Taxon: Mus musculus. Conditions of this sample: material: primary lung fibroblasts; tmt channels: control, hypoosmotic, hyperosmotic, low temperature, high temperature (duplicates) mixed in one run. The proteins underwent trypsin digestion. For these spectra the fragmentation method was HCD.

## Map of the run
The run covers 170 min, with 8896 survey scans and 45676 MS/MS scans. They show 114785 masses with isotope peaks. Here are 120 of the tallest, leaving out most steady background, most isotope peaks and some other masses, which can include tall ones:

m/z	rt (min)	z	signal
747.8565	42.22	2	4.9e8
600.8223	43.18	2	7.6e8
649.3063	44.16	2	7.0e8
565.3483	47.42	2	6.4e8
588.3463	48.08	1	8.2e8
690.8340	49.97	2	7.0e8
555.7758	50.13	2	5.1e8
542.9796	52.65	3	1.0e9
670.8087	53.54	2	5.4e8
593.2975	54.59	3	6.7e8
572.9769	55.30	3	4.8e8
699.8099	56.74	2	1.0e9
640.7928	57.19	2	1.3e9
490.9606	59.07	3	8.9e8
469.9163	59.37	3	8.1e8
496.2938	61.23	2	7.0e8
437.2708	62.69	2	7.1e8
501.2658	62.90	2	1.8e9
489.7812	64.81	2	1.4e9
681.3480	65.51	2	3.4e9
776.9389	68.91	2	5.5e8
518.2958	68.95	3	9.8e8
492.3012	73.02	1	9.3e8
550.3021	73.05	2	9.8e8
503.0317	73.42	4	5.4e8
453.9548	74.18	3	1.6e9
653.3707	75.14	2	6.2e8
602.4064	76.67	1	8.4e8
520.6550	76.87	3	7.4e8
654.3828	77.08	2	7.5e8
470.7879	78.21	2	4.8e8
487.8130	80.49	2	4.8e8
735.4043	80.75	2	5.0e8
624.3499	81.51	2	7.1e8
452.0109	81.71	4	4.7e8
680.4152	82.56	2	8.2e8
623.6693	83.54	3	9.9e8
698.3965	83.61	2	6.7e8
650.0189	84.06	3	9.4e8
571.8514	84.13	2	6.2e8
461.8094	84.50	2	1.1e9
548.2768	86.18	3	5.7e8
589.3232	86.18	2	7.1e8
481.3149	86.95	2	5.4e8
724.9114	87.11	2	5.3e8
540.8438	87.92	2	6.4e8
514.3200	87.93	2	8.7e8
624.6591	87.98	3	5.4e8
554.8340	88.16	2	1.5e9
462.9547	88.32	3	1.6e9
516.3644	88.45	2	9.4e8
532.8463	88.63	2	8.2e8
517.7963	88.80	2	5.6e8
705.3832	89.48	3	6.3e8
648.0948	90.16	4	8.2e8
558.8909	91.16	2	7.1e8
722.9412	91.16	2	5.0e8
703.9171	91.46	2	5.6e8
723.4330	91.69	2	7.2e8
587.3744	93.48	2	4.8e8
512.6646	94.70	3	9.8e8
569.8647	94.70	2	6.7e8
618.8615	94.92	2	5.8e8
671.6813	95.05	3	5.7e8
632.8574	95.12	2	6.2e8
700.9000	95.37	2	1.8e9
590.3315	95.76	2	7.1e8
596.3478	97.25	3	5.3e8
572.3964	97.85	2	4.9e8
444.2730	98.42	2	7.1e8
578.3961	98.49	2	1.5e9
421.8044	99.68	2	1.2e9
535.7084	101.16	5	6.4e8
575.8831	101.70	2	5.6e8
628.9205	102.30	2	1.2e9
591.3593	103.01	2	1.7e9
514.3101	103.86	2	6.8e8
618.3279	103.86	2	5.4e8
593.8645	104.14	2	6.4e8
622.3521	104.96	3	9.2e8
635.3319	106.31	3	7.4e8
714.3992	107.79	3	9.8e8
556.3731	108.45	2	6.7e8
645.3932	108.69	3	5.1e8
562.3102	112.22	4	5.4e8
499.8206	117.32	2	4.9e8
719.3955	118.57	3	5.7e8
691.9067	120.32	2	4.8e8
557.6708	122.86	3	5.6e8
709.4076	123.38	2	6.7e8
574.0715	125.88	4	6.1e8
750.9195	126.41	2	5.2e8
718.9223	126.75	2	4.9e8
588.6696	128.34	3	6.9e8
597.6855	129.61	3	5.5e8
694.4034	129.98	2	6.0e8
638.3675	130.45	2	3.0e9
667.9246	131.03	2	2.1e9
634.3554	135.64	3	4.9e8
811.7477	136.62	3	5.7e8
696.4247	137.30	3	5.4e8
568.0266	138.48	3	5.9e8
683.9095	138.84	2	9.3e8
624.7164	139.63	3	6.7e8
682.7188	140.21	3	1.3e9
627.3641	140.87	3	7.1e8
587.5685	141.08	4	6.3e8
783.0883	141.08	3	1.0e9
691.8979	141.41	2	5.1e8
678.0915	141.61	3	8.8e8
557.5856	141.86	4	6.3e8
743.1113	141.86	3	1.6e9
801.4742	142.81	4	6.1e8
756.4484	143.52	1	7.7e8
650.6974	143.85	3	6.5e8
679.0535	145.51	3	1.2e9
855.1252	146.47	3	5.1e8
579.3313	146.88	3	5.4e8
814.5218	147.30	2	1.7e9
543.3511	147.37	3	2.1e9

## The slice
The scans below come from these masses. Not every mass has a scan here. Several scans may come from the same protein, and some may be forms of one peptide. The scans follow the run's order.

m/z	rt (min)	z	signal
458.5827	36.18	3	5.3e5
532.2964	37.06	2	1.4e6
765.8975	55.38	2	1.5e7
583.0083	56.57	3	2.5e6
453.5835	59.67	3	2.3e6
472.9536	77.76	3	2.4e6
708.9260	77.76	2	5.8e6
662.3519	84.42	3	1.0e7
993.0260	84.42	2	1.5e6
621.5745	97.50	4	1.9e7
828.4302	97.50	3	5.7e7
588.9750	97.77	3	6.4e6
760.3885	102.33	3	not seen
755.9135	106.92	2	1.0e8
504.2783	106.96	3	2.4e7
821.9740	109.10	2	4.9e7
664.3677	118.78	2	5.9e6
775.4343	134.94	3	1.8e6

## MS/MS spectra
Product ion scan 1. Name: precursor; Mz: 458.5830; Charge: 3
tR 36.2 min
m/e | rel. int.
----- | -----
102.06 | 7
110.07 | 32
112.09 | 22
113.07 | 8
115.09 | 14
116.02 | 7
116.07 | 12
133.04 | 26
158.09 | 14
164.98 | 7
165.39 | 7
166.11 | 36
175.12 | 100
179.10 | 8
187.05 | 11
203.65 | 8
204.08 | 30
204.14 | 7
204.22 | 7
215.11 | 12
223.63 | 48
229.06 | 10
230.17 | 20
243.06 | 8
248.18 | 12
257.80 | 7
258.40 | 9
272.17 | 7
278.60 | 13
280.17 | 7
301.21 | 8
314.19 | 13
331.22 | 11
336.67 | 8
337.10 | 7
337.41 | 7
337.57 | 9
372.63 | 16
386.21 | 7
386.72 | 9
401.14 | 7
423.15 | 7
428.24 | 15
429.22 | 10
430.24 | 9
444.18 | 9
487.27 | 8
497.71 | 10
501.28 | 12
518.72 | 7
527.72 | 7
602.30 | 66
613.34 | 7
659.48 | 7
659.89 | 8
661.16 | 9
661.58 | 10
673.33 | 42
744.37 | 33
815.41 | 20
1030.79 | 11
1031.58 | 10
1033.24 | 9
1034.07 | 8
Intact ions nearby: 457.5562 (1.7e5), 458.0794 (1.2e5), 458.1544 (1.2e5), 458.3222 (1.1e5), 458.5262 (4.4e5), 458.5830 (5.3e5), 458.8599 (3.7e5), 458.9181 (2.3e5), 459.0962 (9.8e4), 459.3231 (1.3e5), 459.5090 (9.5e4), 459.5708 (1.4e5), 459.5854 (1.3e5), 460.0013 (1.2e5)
Fragment matches: 102.06 is Imm-E | 112.09 is Imm-R-NH3 | 158.09 is y1-NH3 | 166.11 is y2(2+) | 175.12 is y1 | 215.11 is y3-NH3(2+) | 223.63 is y3(2+) | 230.17 is cleaved tag | 280.17 is y4(2+) | 301.21 is b1 | 314.19 is y2-NH3 | 331.22 is y2 | 386.72 is y7(2+) | 428.24 is y3-H2O | 429.22 is y3-NH3 | 487.27 is b3 | 602.30 is b4 | 613.34 is y5-NH3 | 673.33 is b5 | 744.37 is b6 | 815.41 is b7
Proposed sequence: (tmt)-AEGDAAALN(deam)RR
Assignment confidence: 99%
From: Tropomyosin alpha-4 chain (Tpm4, Q6IRU2)

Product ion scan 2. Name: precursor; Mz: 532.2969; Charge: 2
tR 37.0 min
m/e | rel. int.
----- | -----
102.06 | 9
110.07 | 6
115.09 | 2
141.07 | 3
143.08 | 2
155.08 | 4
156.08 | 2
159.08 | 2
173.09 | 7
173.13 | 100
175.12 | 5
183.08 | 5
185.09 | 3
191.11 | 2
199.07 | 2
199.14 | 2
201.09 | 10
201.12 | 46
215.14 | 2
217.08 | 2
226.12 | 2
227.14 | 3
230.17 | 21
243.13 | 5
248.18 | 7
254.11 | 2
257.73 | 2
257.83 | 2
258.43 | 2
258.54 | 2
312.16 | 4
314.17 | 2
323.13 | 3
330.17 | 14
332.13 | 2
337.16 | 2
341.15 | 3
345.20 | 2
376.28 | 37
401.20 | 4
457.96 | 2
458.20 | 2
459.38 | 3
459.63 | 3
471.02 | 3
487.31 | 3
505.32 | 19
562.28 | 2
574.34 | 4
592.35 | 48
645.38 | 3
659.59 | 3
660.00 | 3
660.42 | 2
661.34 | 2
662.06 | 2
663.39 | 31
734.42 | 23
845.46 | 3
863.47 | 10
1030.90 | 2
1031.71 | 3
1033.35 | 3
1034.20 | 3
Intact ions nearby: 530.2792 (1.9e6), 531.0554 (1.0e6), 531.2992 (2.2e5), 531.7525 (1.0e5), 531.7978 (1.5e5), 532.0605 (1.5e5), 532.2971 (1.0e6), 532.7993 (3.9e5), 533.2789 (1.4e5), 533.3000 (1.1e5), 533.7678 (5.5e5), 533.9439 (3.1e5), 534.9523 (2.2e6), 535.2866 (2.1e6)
Fragment matches: 102.06 is Imm-E | 115.09 is internal AA-CO | 141.07 is internal AS-H2O | 143.08 is internal AA | 159.08 is internal AS | 173.09 is internal EA-CO | 173.13 is a2 | 183.08 is internal EA-H2O | 199.07 is internal SE-H2O | 201.09 is internal EA | 201.12 is b2 | 215.14 is internal LE-CO | 217.08 is internal SE | 230.17 is cleaved tag | 243.13 is internal LE | 312.16 is b3-H2O | 314.17 is internal LEA | 330.17 is b3 | 376.28 is y1 | 401.20 is b4 | 487.31 is y2-H2O | 505.32 is y2 | 574.34 is y3-H2O | 592.35 is y3 | 645.38 is y4-H2O | 663.39 is y4 | 734.42 is y5 | 845.46 is y6-H2O | 863.47 is y6
Proposed sequence: SLEAASEK(tmt)
Assignment confidence: 99%
From: Tropomyosin alpha-4 chain (Tpm4, Q6IRU2)

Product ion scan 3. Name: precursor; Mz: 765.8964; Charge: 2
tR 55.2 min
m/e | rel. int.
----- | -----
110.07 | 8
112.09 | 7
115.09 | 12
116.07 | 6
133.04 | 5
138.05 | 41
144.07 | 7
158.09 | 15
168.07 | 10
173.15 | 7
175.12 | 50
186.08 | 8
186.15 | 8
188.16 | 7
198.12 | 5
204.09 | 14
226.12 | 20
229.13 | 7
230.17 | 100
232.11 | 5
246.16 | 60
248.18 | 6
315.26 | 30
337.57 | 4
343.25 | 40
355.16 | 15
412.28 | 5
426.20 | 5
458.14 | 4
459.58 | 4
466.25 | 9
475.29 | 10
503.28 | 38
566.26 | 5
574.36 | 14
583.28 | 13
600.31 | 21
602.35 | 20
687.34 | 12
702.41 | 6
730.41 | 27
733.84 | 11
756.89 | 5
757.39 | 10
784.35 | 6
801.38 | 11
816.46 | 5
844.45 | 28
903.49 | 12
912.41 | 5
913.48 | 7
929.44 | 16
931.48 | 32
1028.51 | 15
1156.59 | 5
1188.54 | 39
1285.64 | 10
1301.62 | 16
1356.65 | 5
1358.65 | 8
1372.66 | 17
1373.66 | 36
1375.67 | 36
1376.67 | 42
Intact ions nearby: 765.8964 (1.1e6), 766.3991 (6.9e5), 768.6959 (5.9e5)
Fragment matches: 112.09 is Imm-R-NH3 | 133.04 is Imm-C(cam) | 158.09 is y1-NH3 | 175.12 is y1 | 198.12 is internal PQ-CO | 226.12 is internal PQ | 229.13 is y2-NH3 | 230.17 is cleaved tag | 246.16 is y2 | 315.26 is a1 | 343.25 is b1 | 355.16 is internal PQE | 426.20 is internal PQEA | 475.29 is a2 | 503.28 is b2 | 574.36 is a3 | 583.28 is y5-NH3 | 600.31 is y5 | 602.35 is b3 | 687.34 is y6 | 702.41 is a4 | 730.41 is b4 | 756.89 is prec-H2O(2+) | 757.39 is prec-NH3(2+) | 784.35 is y7-NH3 | 801.38 is y7 | 816.46 is a5 | 844.45 is b5 | 903.49 is a6 | 912.41 is y8-NH3 | 913.48 is b6-H2O | 929.44 is y8 | 931.48 is b6 | 1028.51 is y9 | 1156.59 is b8 | 1188.54 is y10 | 1285.64 is b9
Proposed sequence: (tmt)-LC(cam)VQNSPQEAR
Assignment confidence: 99%
From: Cleavage stimulation factor subunit 2 (Cstf2, Q8BIQ5)

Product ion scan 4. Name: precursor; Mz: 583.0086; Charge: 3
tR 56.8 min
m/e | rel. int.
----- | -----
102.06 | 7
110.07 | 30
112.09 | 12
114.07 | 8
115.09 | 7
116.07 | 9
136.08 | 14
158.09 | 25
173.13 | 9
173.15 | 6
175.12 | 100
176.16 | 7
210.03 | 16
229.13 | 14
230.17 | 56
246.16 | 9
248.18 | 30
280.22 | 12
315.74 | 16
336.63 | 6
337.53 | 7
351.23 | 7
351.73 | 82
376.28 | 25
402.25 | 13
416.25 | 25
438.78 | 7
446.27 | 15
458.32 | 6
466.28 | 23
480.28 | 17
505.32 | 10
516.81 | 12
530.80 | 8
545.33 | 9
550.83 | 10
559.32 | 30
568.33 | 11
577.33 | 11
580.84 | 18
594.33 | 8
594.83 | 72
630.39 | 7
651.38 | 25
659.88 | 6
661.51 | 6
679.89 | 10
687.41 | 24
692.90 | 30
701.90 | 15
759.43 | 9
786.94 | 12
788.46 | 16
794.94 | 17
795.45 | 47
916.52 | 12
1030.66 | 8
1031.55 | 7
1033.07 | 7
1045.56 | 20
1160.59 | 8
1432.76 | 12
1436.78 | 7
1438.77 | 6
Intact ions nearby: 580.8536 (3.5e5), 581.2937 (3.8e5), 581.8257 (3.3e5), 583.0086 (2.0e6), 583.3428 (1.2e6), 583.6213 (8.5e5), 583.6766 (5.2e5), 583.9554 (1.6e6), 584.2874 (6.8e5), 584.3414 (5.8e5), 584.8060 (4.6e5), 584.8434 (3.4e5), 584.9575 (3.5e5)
Fragment matches: 102.06 is Imm-E | 112.09 is Imm-R-NH3 | 158.09 is y1-NH3 | 175.12 is y1 | 229.13 is y2-NH3 | 230.17 is cleaved tag | 246.16 is y2 | 351.73 is b2(2+) | 416.25 is b3(2+) | 446.27 is y4 | 480.28 is b4(2+) | 530.80 is b5(2+) | 559.32 is b6(2+) | 577.33 is prec-NH3(3+) | 594.83 is b7(2+) | 630.39 is y6 | 651.38 is b8(2+) | 687.41 is y7 | 692.90 is b9-H2O(2+) | 701.90 is b9(2+) | 788.46 is y8 | 916.52 is y9 | 1045.56 is y10 | 1160.59 is y11
Proposed sequence: (tmt)-K(tmt)DEQTGAITVAR
Assignment confidence: 99%
From: MAGUK p55 subfamily member 7 (Mpp7, Q8BVD5)

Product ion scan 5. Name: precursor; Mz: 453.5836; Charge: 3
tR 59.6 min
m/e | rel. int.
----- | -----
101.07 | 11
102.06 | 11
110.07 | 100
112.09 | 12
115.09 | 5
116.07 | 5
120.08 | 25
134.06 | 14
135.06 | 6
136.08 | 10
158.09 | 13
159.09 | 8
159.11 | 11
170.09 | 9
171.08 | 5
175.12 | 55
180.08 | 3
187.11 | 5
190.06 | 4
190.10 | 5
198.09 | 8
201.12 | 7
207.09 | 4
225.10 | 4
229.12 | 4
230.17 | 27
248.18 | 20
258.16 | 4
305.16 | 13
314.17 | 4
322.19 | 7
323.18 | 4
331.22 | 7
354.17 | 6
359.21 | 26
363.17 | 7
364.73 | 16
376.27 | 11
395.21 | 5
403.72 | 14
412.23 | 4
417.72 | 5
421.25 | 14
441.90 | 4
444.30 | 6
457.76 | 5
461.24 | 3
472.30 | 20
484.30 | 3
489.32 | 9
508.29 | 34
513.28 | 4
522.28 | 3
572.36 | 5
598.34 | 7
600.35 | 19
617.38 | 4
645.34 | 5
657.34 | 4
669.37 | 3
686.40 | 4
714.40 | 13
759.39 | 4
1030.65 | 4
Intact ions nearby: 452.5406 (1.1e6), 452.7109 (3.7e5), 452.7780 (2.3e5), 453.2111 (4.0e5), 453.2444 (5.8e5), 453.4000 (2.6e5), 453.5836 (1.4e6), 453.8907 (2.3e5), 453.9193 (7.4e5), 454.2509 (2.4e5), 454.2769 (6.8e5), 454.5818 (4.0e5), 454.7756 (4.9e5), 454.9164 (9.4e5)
Fragment matches: 101.07 is Imm-Q | 102.06 is Imm-E | 110.07 is Imm-H | 112.09 is Imm-R-NH3 | 120.08 is Imm-F | 158.09 is y1-NH3 | 159.11 is internal SV-CO | 175.12 is y1 | 187.11 is internal SV | 207.09 is internal HS-H2O | 225.10 is internal HS | 230.17 is cleaved tag | 305.16 is y2-NH3 | 314.17 is y5-H2O(2+) | 322.19 is y2 | 323.18 is y5(2+) | 331.22 is a1 | 359.21 is b1 | 417.72 is b5-NH3(2+) | 421.25 is y3 | 444.30 is a2 | 461.24 is b6-NH3(2+) | 472.30 is b2 | 508.29 is y4 | 572.36 is a3 | 600.35 is b3 | 645.34 is y5 | 686.40 is a4 | 714.40 is b4 | 759.39 is y6
Proposed sequence: (tmt)-ELQNHSVFR
Assignment confidence: 99%
From: Chromodomain helicase DNA binding protein 8 (Chd8, F7AL76)

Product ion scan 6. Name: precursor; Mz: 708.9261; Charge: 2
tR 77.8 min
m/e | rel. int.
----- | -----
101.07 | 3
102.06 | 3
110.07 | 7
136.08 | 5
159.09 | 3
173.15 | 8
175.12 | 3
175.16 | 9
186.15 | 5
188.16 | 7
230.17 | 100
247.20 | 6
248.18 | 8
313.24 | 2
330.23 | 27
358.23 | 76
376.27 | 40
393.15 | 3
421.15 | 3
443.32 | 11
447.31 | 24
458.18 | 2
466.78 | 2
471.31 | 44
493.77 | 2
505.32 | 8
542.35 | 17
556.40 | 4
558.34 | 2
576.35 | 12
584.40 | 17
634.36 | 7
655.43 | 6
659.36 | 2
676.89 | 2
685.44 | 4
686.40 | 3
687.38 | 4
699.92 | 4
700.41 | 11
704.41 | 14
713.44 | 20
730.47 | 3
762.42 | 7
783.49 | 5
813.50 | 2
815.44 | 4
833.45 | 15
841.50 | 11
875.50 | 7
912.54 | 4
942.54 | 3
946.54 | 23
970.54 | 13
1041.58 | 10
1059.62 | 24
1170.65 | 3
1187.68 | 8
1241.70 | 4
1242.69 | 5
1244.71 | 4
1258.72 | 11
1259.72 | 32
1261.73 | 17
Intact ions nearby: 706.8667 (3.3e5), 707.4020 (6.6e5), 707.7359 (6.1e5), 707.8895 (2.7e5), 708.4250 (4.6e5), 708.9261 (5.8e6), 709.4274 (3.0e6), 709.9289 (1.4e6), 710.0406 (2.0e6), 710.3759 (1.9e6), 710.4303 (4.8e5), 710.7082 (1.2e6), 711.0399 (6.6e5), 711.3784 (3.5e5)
Fragment matches: 101.07 is Imm-Q | 102.06 is Imm-E | 230.17 is cleaved tag | 330.23 is a1 | 358.23 is b1 | 376.27 is y1 | 443.32 is a2 | 471.31 is b2 | 505.32 is y2 | 542.35 is b3 | 634.36 is y3 | 655.43 is b4 | 699.92 is prec-H2O(2+) | 700.41 is prec-NH3(2+) | 762.42 is y4 | 783.49 is b5 | 875.50 is y5 | 912.54 is b6 | 946.54 is y6 | 1041.58 is b7 | 1059.62 is y7
Proposed sequence: (tmt)-QLALQEEK(tmt)
Assignment confidence: 99%
From: AP1AR (Ap1ar, E9PYF7)

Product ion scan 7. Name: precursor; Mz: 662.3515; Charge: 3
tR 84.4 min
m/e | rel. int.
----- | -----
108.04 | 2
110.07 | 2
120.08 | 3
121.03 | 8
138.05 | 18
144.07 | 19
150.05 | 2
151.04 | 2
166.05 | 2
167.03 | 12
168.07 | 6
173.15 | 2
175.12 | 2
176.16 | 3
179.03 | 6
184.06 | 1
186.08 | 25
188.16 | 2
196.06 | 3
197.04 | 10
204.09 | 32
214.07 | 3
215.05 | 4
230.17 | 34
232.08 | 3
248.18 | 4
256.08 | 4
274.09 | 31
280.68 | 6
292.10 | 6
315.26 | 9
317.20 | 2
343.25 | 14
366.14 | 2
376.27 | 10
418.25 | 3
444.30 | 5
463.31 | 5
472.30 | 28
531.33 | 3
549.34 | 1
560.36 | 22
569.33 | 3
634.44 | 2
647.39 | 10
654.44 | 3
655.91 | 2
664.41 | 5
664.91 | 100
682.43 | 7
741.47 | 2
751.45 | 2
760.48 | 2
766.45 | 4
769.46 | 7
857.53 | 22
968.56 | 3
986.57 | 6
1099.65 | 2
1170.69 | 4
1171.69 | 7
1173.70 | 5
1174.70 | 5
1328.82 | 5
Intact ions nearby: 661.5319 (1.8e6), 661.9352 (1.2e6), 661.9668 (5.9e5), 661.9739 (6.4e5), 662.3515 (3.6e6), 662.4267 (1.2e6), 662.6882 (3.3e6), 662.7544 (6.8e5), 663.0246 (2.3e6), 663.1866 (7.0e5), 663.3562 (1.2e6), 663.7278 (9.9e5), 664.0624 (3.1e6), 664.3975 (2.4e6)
Fragment matches: 138.05 is oxonium HexNAc fragment | 144.07 is oxonium HexNAc fragment | 168.07 is oxonium HexNAc-2H2O | 186.08 is oxonium HexNAc-H2O | 204.09 is oxonium HexNAc | 230.17 is cleaved tag | 274.09 is oxonium NeuAc-H2O | 280.68 is y3(2+) | 292.10 is oxonium NeuAc | 315.26 is a1 | 343.25 is b1 | 366.14 is oxonium HexHexNAc | 376.27 is y1 | 444.30 is a2 | 463.31 is y2 | 472.30 is b2 | 560.36 is y3 | 647.39 is y4 | 654.44 is a4 | 664.91 is Y0(2+) | 682.43 is b4 | 741.47 is a5 | 751.45 is b5-H2O | 760.48 is y5 | 766.45 is Y1(2+) | 769.46 is b5 | 857.53 is y6 | 968.56 is y7-H2O | 986.57 is y7 | 1328.82 is Y0
Proposed sequence: (tmt)-IEPLSPSK(tmt) + O-linked sugar of composition HexNAc1Hex1NeuAc1 (+656.228 Da) (site open)
Assignment confidence: 90%
From: FXYD domain-containing ion transport regulator 5 (Fxyd5, P97808)

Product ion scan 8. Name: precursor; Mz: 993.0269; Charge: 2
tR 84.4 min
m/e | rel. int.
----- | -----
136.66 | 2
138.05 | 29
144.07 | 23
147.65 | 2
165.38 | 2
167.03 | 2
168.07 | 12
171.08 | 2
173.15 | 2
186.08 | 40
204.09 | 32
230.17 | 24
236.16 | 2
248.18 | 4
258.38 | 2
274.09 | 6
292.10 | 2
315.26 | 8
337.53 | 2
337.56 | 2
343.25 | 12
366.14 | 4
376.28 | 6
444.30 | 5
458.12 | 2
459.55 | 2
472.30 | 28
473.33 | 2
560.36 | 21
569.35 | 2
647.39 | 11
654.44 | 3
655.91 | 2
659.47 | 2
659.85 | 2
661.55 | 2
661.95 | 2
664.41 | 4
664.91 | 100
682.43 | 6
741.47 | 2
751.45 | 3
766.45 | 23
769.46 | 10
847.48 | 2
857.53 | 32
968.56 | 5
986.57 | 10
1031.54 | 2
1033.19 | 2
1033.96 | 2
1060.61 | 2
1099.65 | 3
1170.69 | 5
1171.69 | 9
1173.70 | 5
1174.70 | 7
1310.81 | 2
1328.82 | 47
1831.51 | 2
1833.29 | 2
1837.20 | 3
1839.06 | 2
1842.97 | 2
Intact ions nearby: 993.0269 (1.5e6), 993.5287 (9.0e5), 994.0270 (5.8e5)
Fragment matches: 138.05 is oxonium HexNAc fragment | 144.07 is oxonium HexNAc fragment | 168.07 is oxonium HexNAc-2H2O | 186.08 is oxonium HexNAc-H2O | 204.09 is oxonium HexNAc | 230.17 is cleaved tag | 274.09 is oxonium NeuAc-H2O | 292.10 is oxonium NeuAc | 315.26 is a1 | 343.25 is b1 | 366.14 is oxonium HexHexNAc | 376.28 is y1 | 444.30 is a2 | 472.30 is b2 | 560.36 is y3 | 569.35 is b3 | 647.39 is y4 | 654.44 is a4 | 664.91 is Y0(2+) | 682.43 is b4 | 741.47 is a5 | 751.45 is b5-H2O | 766.45 is Y1(2+) | 769.46 is b5 | 857.53 is y6 | 968.56 is y7-H2O | 986.57 is y7 | 1328.82 is Y0
Proposed sequence: (tmt)-IEPLSPSK(tmt) and O-linked sugar of composition HexNAc1Hex1NeuAc1 (+656.228 Da), position not fixed by the fragments
Assignment confidence: 90%
From: FXYD domain-containing ion transport regulator 5 (Fxyd5, P97808)

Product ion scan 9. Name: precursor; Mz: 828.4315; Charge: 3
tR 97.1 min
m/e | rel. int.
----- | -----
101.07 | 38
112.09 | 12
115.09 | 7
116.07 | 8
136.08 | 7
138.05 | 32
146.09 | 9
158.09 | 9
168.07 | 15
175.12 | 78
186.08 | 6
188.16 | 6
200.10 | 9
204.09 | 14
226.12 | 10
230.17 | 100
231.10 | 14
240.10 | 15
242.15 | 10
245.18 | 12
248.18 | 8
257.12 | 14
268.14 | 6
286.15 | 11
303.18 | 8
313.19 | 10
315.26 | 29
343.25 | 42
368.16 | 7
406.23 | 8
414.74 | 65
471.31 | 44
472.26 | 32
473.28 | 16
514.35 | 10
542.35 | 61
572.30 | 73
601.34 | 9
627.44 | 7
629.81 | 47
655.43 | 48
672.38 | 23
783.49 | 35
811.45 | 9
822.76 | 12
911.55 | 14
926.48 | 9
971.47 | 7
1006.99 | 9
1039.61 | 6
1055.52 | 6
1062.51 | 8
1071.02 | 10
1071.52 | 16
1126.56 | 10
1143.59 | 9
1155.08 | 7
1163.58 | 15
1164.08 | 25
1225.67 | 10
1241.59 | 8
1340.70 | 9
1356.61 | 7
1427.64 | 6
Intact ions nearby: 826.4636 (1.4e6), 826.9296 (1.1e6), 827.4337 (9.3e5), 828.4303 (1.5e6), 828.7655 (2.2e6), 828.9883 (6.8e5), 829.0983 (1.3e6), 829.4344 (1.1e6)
Fragment matches: 101.07 is Imm-Q | 112.09 is Imm-R-NH3 | 158.09 is y1-NH3 | 175.12 is y1 | 200.10 is internal QA | 230.17 is cleaved tag | 242.15 is internal LQ | 257.12 is internal QQ | 286.15 is y2-NH3 | 303.18 is y2 | 313.19 is internal QAL | 315.26 is a1 | 343.25 is b1 | 406.23 is y7-NH3(2+) | 414.74 is y7(2+) | 471.31 is b2 | 472.26 is y8(2+) | 473.28 is y4 | 514.35 is a3 | 542.35 is b3 | 572.30 is y10(2+) | 601.34 is y5 | 627.44 is a4 | 629.81 is y11(2+) | 655.43 is b4 | 672.38 is y6 | 783.49 is b5 | 811.45 is y7-NH3 | 822.76 is prec-NH3(3+) | 911.55 is b6 | 926.48 is y8-NH3 | 971.47 is y17(2+) | 1006.99 is y18(2+) | 1039.61 is b7 | 1055.52 is y9-NH3 | 1062.51 is y19-NH3(2+) | 1071.02 is y19(2+) | 1071.52 is y19(2+) isotope | 1126.56 is y10-NH3 | 1143.59 is y10 | 1155.08 is b19(2+) | 1225.67 is b9 | 1241.59 is y11-NH3 | 1340.70 is b10 | 1356.61 is y12-NH3 | 1427.64 is y13-NH3
Proposed sequence: (tmt)-IQALQQQADDAEDRAQGLQR
Assignment confidence: 99%
From: Tropomyosin alpha-4 chain (Tpm4, Q6IRU2)

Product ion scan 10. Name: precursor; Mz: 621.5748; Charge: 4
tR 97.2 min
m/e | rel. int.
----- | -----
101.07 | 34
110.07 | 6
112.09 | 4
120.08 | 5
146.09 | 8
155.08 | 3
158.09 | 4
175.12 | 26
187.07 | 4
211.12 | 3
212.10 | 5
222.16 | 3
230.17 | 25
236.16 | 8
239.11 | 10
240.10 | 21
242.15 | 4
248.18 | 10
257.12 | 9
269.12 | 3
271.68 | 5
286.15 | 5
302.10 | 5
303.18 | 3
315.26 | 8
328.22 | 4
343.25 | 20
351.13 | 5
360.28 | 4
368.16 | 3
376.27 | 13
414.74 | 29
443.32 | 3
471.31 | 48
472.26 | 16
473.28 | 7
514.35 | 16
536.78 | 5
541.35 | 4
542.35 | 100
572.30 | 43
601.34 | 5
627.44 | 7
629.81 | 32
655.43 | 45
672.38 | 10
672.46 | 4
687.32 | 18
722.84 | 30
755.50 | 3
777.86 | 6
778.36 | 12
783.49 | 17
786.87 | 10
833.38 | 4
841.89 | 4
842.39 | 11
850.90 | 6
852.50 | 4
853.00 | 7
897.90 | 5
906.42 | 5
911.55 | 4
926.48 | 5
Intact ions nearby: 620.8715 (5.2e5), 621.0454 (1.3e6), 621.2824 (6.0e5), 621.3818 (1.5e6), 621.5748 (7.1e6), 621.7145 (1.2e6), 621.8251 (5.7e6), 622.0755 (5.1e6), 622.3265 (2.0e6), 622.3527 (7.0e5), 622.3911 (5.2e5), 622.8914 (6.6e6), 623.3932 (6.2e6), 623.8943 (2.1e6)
Same neutral mass as scan 9, in a different charge state and at about the same time. Recurring here: that scan's y2, y4, y5, y6, y7(2+), y8(2+), y10(2+) and y11(2+).
Fragment matches: 101.07 is Imm-Q | 112.09 is Imm-R-NH3 | 158.09 is y1-NH3 | 175.12 is y1 | 187.07 is internal AD | 230.17 is cleaved tag | 242.15 is internal LQ | 257.12 is internal QQ | 286.15 is y2-NH3 | 302.10 is internal ADD | 303.18 is y2 | 315.26 is a1 | 343.25 is b1 | 414.74 is y7(2+) | 443.32 is a2 | 471.31 is b2 | 472.26 is y8(2+) | 473.28 is y4 | 514.35 is a3 | 536.78 is y9(2+) | 542.35 is b3 | 572.30 is y10(2+) | 601.34 is y5 | 627.44 is a4 | 629.81 is y11(2+) | 655.43 is b4 | 672.38 is y6 | 687.32 is y12(2+) | 722.84 is y13(2+) | 755.50 is a5 | 777.86 is y14-H2O(2+) | 778.36 is y14-NH3(2+) | 783.49 is b5 | 786.87 is y14(2+) | 841.89 is y15-H2O(2+) | 842.39 is y15-NH3(2+) | 850.90 is y15(2+) | 906.42 is y16-NH3(2+) | 911.55 is b6 | 926.48 is y8-NH3
Proposed sequence: (tmt)-IQALQQQADDAEDRAQGLQR
Assignment confidence: 99%
From: Tropomyosin alpha-4 chain (Tpm4, Q6IRU2)

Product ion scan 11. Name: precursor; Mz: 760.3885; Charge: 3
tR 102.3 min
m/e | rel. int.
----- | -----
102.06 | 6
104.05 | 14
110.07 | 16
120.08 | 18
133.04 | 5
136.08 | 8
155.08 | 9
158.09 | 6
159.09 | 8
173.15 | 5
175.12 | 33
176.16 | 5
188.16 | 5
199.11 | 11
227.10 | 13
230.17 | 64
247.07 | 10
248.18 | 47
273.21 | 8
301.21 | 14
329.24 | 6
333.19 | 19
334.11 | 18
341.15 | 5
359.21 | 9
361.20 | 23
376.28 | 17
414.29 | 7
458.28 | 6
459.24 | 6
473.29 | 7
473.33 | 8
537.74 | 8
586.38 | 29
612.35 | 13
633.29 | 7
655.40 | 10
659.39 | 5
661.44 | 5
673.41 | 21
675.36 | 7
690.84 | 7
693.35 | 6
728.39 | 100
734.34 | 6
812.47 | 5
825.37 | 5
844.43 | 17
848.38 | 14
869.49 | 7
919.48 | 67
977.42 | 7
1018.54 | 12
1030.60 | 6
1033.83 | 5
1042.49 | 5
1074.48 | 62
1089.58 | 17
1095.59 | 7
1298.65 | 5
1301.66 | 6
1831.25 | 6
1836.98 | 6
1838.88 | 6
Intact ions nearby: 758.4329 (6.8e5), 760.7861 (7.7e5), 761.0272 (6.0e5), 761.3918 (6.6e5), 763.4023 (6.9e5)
Fragment matches: 102.06 is Imm-E | 104.05 is Imm-M | 158.09 is y1-NH3 | 175.12 is y1 | 230.17 is cleaved tag | 333.19 is y3 | 537.74 is y10(2+) | 633.29 is y6 | 734.34 is y7 | 848.38 is y8 | 977.42 is y9 | 1074.48 is y10
Proposed sequence: (tmt)-LSGISMDVAVPENTGQDSAR at M+3
Assignment confidence: 90%
From: Basement membrane-specific heparan sulfate proteoglycan core protein (Hspg2, Q05793)

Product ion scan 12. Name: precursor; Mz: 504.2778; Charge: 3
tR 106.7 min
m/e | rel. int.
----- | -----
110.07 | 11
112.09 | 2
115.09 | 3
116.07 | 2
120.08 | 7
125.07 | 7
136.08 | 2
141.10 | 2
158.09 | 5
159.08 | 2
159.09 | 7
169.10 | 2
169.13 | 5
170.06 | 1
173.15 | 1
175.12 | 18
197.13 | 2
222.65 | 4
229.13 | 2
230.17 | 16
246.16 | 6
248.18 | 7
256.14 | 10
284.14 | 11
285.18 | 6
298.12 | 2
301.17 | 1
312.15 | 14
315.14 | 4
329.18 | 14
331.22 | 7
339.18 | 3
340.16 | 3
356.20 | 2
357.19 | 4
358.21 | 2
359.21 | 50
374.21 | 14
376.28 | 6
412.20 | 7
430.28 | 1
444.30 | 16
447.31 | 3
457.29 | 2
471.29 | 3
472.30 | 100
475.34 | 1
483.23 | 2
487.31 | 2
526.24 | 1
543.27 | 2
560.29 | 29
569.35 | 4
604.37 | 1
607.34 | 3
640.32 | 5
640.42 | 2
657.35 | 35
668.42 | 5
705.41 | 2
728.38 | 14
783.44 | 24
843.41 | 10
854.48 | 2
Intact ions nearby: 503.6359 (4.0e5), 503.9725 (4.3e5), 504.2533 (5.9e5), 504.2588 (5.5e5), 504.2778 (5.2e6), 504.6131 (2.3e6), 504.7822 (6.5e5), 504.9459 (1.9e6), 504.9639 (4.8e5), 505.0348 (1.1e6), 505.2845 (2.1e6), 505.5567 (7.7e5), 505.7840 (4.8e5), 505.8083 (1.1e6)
Fragment matches: 112.09 is Imm-R-NH3 | 141.10 is internal AP-CO | 158.09 is y1-NH3 | 159.09 is Imm-W | 169.10 is internal AP | 169.13 is internal PV-CO | 175.12 is y1 | 197.13 is internal PV | 229.13 is y2-NH3 | 230.17 is cleaved tag | 246.16 is y2 | 256.14 is internal PW-CO | 284.14 is internal PW | 312.15 is internal PVD | 315.14 is internal WQ | 329.18 is y5(2+) | 331.22 is a1 | 356.20 is y3-H2O | 357.19 is y3-NH3 | 359.21 is b1 | 374.21 is y3 | 412.20 is internal PWQ | 444.30 is a2 | 472.30 is b2 | 483.23 is internal APWQ | 543.27 is y4-NH3 | 560.29 is y4 | 569.35 is b3 | 640.32 is y5-NH3 | 640.42 is a4 | 657.35 is y5 | 668.42 is b4 | 728.38 is y6 | 783.44 is b5 | 843.41 is y7 | 854.48 is b6
Proposed sequence: (tmt)-EIPVDAPWQAR
Assignment confidence: 99%
From: Amine oxidase [flavin-containing] A (Maoa, Q64133)

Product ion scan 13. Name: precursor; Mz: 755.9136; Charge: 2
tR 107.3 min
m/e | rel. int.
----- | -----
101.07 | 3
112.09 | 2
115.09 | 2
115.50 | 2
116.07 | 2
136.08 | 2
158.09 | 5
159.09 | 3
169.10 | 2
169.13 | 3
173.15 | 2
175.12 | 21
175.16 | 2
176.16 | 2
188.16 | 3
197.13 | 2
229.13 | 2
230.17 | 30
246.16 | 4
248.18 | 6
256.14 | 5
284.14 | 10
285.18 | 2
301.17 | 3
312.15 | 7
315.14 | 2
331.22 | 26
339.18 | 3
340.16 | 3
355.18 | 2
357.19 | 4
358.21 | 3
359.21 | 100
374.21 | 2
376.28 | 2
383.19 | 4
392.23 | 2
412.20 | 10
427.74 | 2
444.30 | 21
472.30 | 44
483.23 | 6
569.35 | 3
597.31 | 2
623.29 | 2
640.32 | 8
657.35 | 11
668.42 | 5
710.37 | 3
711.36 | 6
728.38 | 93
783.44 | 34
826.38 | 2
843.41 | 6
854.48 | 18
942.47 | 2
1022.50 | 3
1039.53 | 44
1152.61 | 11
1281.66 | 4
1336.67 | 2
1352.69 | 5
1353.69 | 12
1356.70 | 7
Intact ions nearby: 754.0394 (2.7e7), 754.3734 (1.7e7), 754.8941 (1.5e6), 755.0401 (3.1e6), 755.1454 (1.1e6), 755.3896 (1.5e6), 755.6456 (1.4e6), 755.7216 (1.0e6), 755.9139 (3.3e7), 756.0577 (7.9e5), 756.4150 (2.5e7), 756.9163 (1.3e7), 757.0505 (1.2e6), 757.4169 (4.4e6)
The same neutral mass as scan 12, in a different charge state. Recurring here: scan 12's b5, b6, y1, y2, y3, y5, y6 and y7.
Fragment matches: 101.07 is Imm-Q | 112.09 is Imm-R-NH3 | 158.09 is y1-NH3 | 159.09 is Imm-W | 169.10 is internal AP | 169.13 is internal PV-CO | 175.12 is y1 | 197.13 is internal PV | 229.13 is y2-NH3 | 230.17 is cleaved tag | 246.16 is y2 | 256.14 is internal PW-CO | 284.14 is internal PW | 312.15 is internal PVD | 315.14 is internal WQ | 331.22 is a1 | 355.18 is internal APW | 357.19 is y3-NH3 | 359.21 is b1 | 374.21 is y3 | 383.19 is internal PVDA | 412.20 is internal PWQ | 444.30 is a2 | 472.30 is b2 | 483.23 is internal APWQ | 569.35 is b3 | 640.32 is y5-NH3 | 657.35 is y5 | 668.42 is b4 | 711.36 is y6-NH3 | 728.38 is y6 | 783.44 is b5 | 826.38 is y7-NH3 | 843.41 is y7 | 854.48 is b6 | 942.47 is y8 | 1022.50 is y9-NH3 | 1039.53 is y9 | 1152.61 is y10
Proposed sequence: (tmt)-EIPVDAPWQAR
Assignment confidence: 99%
From: Amine oxidase [flavin-containing] A (Maoa, Q64133)

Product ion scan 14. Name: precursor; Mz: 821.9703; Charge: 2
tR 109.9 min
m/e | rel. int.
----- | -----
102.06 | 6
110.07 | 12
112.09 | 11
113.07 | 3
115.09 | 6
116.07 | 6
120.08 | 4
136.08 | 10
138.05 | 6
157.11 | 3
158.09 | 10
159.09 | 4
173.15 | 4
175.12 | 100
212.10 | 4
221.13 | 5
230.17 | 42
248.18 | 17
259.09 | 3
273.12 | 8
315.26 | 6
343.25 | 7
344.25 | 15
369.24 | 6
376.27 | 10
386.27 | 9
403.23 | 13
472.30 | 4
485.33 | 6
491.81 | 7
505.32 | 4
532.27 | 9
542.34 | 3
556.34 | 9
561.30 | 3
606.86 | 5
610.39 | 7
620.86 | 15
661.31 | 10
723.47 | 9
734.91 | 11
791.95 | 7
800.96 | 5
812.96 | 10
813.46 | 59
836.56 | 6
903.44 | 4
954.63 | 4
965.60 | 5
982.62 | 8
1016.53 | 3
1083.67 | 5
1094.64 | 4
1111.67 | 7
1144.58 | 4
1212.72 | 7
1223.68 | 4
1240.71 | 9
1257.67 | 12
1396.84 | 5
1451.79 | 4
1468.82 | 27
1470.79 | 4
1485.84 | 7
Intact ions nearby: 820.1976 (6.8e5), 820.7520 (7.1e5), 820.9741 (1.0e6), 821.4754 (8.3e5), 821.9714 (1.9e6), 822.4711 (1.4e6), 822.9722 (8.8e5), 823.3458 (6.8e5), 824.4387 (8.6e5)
Fragment matches: 102.06 is Imm-E | 112.09 is Imm-R-NH3 | 157.11 is y1-H2O | 158.09 is y1-NH3 | 175.12 is y1 | 230.17 is cleaved tag | 259.09 is internal EE | 273.12 is y2-NH3 | 386.27 is b1 | 403.23 is y3 | 491.81 is b6(2+) | 532.27 is y4 | 556.34 is b7(2+) | 610.39 is b3-NH3 | 620.86 is b8(2+) | 661.31 is y5 | 723.47 is b4-NH3 | 734.91 is b10(2+) | 812.96 is prec-H2O(2+) | 813.46 is prec-NH3(2+) | 836.56 is b5-NH3 | 903.44 is y7 | 954.63 is a6 | 965.60 is b6-NH3 | 982.62 is b6 | 1016.53 is y8 | 1083.67 is a7 | 1094.64 is b7-NH3 | 1111.67 is b7 | 1144.58 is y9 | 1212.72 is a8 | 1223.68 is b8-NH3 | 1240.71 is b8 | 1257.67 is y10 | 1451.79 is b10-NH3 | 1468.82 is b10
Proposed sequence: (tmt)-RIQLLEEELDR
Assignment confidence: 99%
From: Tropomyosin alpha-4 chain (Tpm4, Q6IRU2)

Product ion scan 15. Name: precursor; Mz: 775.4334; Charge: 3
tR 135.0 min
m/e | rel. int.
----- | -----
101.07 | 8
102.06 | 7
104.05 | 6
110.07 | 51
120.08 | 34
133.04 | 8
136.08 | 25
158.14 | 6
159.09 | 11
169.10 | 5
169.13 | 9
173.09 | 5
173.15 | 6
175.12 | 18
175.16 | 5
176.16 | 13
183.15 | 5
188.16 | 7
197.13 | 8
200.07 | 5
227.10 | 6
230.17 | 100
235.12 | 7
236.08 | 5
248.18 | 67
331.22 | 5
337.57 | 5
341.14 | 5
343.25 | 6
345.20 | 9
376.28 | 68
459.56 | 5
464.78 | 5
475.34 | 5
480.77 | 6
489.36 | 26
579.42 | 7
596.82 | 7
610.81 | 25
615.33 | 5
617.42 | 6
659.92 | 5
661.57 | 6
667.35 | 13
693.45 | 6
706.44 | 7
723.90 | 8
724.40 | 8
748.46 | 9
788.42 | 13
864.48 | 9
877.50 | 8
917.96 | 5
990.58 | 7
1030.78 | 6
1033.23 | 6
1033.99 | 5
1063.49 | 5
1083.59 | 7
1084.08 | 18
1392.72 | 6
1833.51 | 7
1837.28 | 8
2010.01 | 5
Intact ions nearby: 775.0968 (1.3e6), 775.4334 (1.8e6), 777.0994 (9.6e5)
Fragment matches: 101.07 is Imm-Q | 102.06 is Imm-E | 104.05 is Imm-M | 230.17 is cleaved tag | 345.20 is b1 | 376.28 is y1 | 480.77 is b4(2+) | 489.36 is y2 | 610.81 is b6(2+) | 617.42 is y3 | 667.35 is b7(2+) | 723.90 is b8(2+) | 724.40 is b8(2+) isotope | 748.46 is y4 | 788.42 is b9(2+) | 877.50 is y5 | 917.96 is b11(2+) | 990.58 is y6
Proposed sequence: (tmt)-DEEK(tmt)MEILEMQLK(tmt) at M+1
Assignment confidence: 99%
From: Tropomyosin alpha-4 chain (Tpm4, Q6IRU2)

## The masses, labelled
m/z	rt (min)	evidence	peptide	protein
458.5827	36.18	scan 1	(tmt)-AEGDAAALN(deam)RR	Tpm4
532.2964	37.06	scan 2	SLEAASEK(tmt)	Tpm4
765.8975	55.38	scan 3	(tmt)-LC(cam)VQNSPQEAR	Cstf2
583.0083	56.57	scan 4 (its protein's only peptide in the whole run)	(tmt)-K(tmt)DEQTGAITVAR	Mpp7 (rests on one peptide)
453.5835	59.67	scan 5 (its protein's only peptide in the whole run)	(tmt)-ELQNHSVFR	Chd8 (rests on one peptide)
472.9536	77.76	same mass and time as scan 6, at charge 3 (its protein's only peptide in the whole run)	(tmt)-QLALQEEK(tmt)	Ap1ar (rests on one peptide)
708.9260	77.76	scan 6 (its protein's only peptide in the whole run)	(tmt)-QLALQEEK(tmt)	Ap1ar (rests on one peptide)
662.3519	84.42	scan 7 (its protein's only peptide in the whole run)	(tmt)-IEPLSPSK(tmt) + O-linked sugar of composition HexNAc1Hex1NeuAc1 (+656.228 Da) (site open)	Fxyd5 (rests on one peptide)
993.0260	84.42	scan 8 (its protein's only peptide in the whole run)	(tmt)-IEPLSPSK(tmt) with O-linked sugar of composition HexNAc1Hex1NeuAc1 (+656.228 Da); the site is not settled	Fxyd5 (rests on one peptide)
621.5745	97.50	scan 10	(tmt)-IQALQQQADDAEDRAQGLQR	Tpm4
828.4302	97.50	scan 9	(tmt)-IQALQQQADDAEDRAQGLQR	Tpm4
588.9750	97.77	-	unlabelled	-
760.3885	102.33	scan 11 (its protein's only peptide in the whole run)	(tmt)-LSGISMDVAVPENTGQDSAR at M+3	Hspg2 (rests on one peptide)
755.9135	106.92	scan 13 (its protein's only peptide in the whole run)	(tmt)-EIPVDAPWQAR	Maoa (rests on one peptide)
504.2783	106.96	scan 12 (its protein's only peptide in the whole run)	(tmt)-EIPVDAPWQAR	Maoa (rests on one peptide)
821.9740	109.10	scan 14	(tmt)-RIQLLEEELDR	Tpm4
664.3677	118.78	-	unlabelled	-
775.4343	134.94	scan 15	(tmt)-DEEK(tmt)MEILEMQLK(tmt) at M+1	Tpm4

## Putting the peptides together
- Scans 1, 2, 9, 10, 14 and 15: 5 peptides of Tropomyosin alpha-4 chain (Tpm4, Q6IRU2). These scans cover residues 14-33, 45-65, 101-113 and 170-177 of its 248 residues.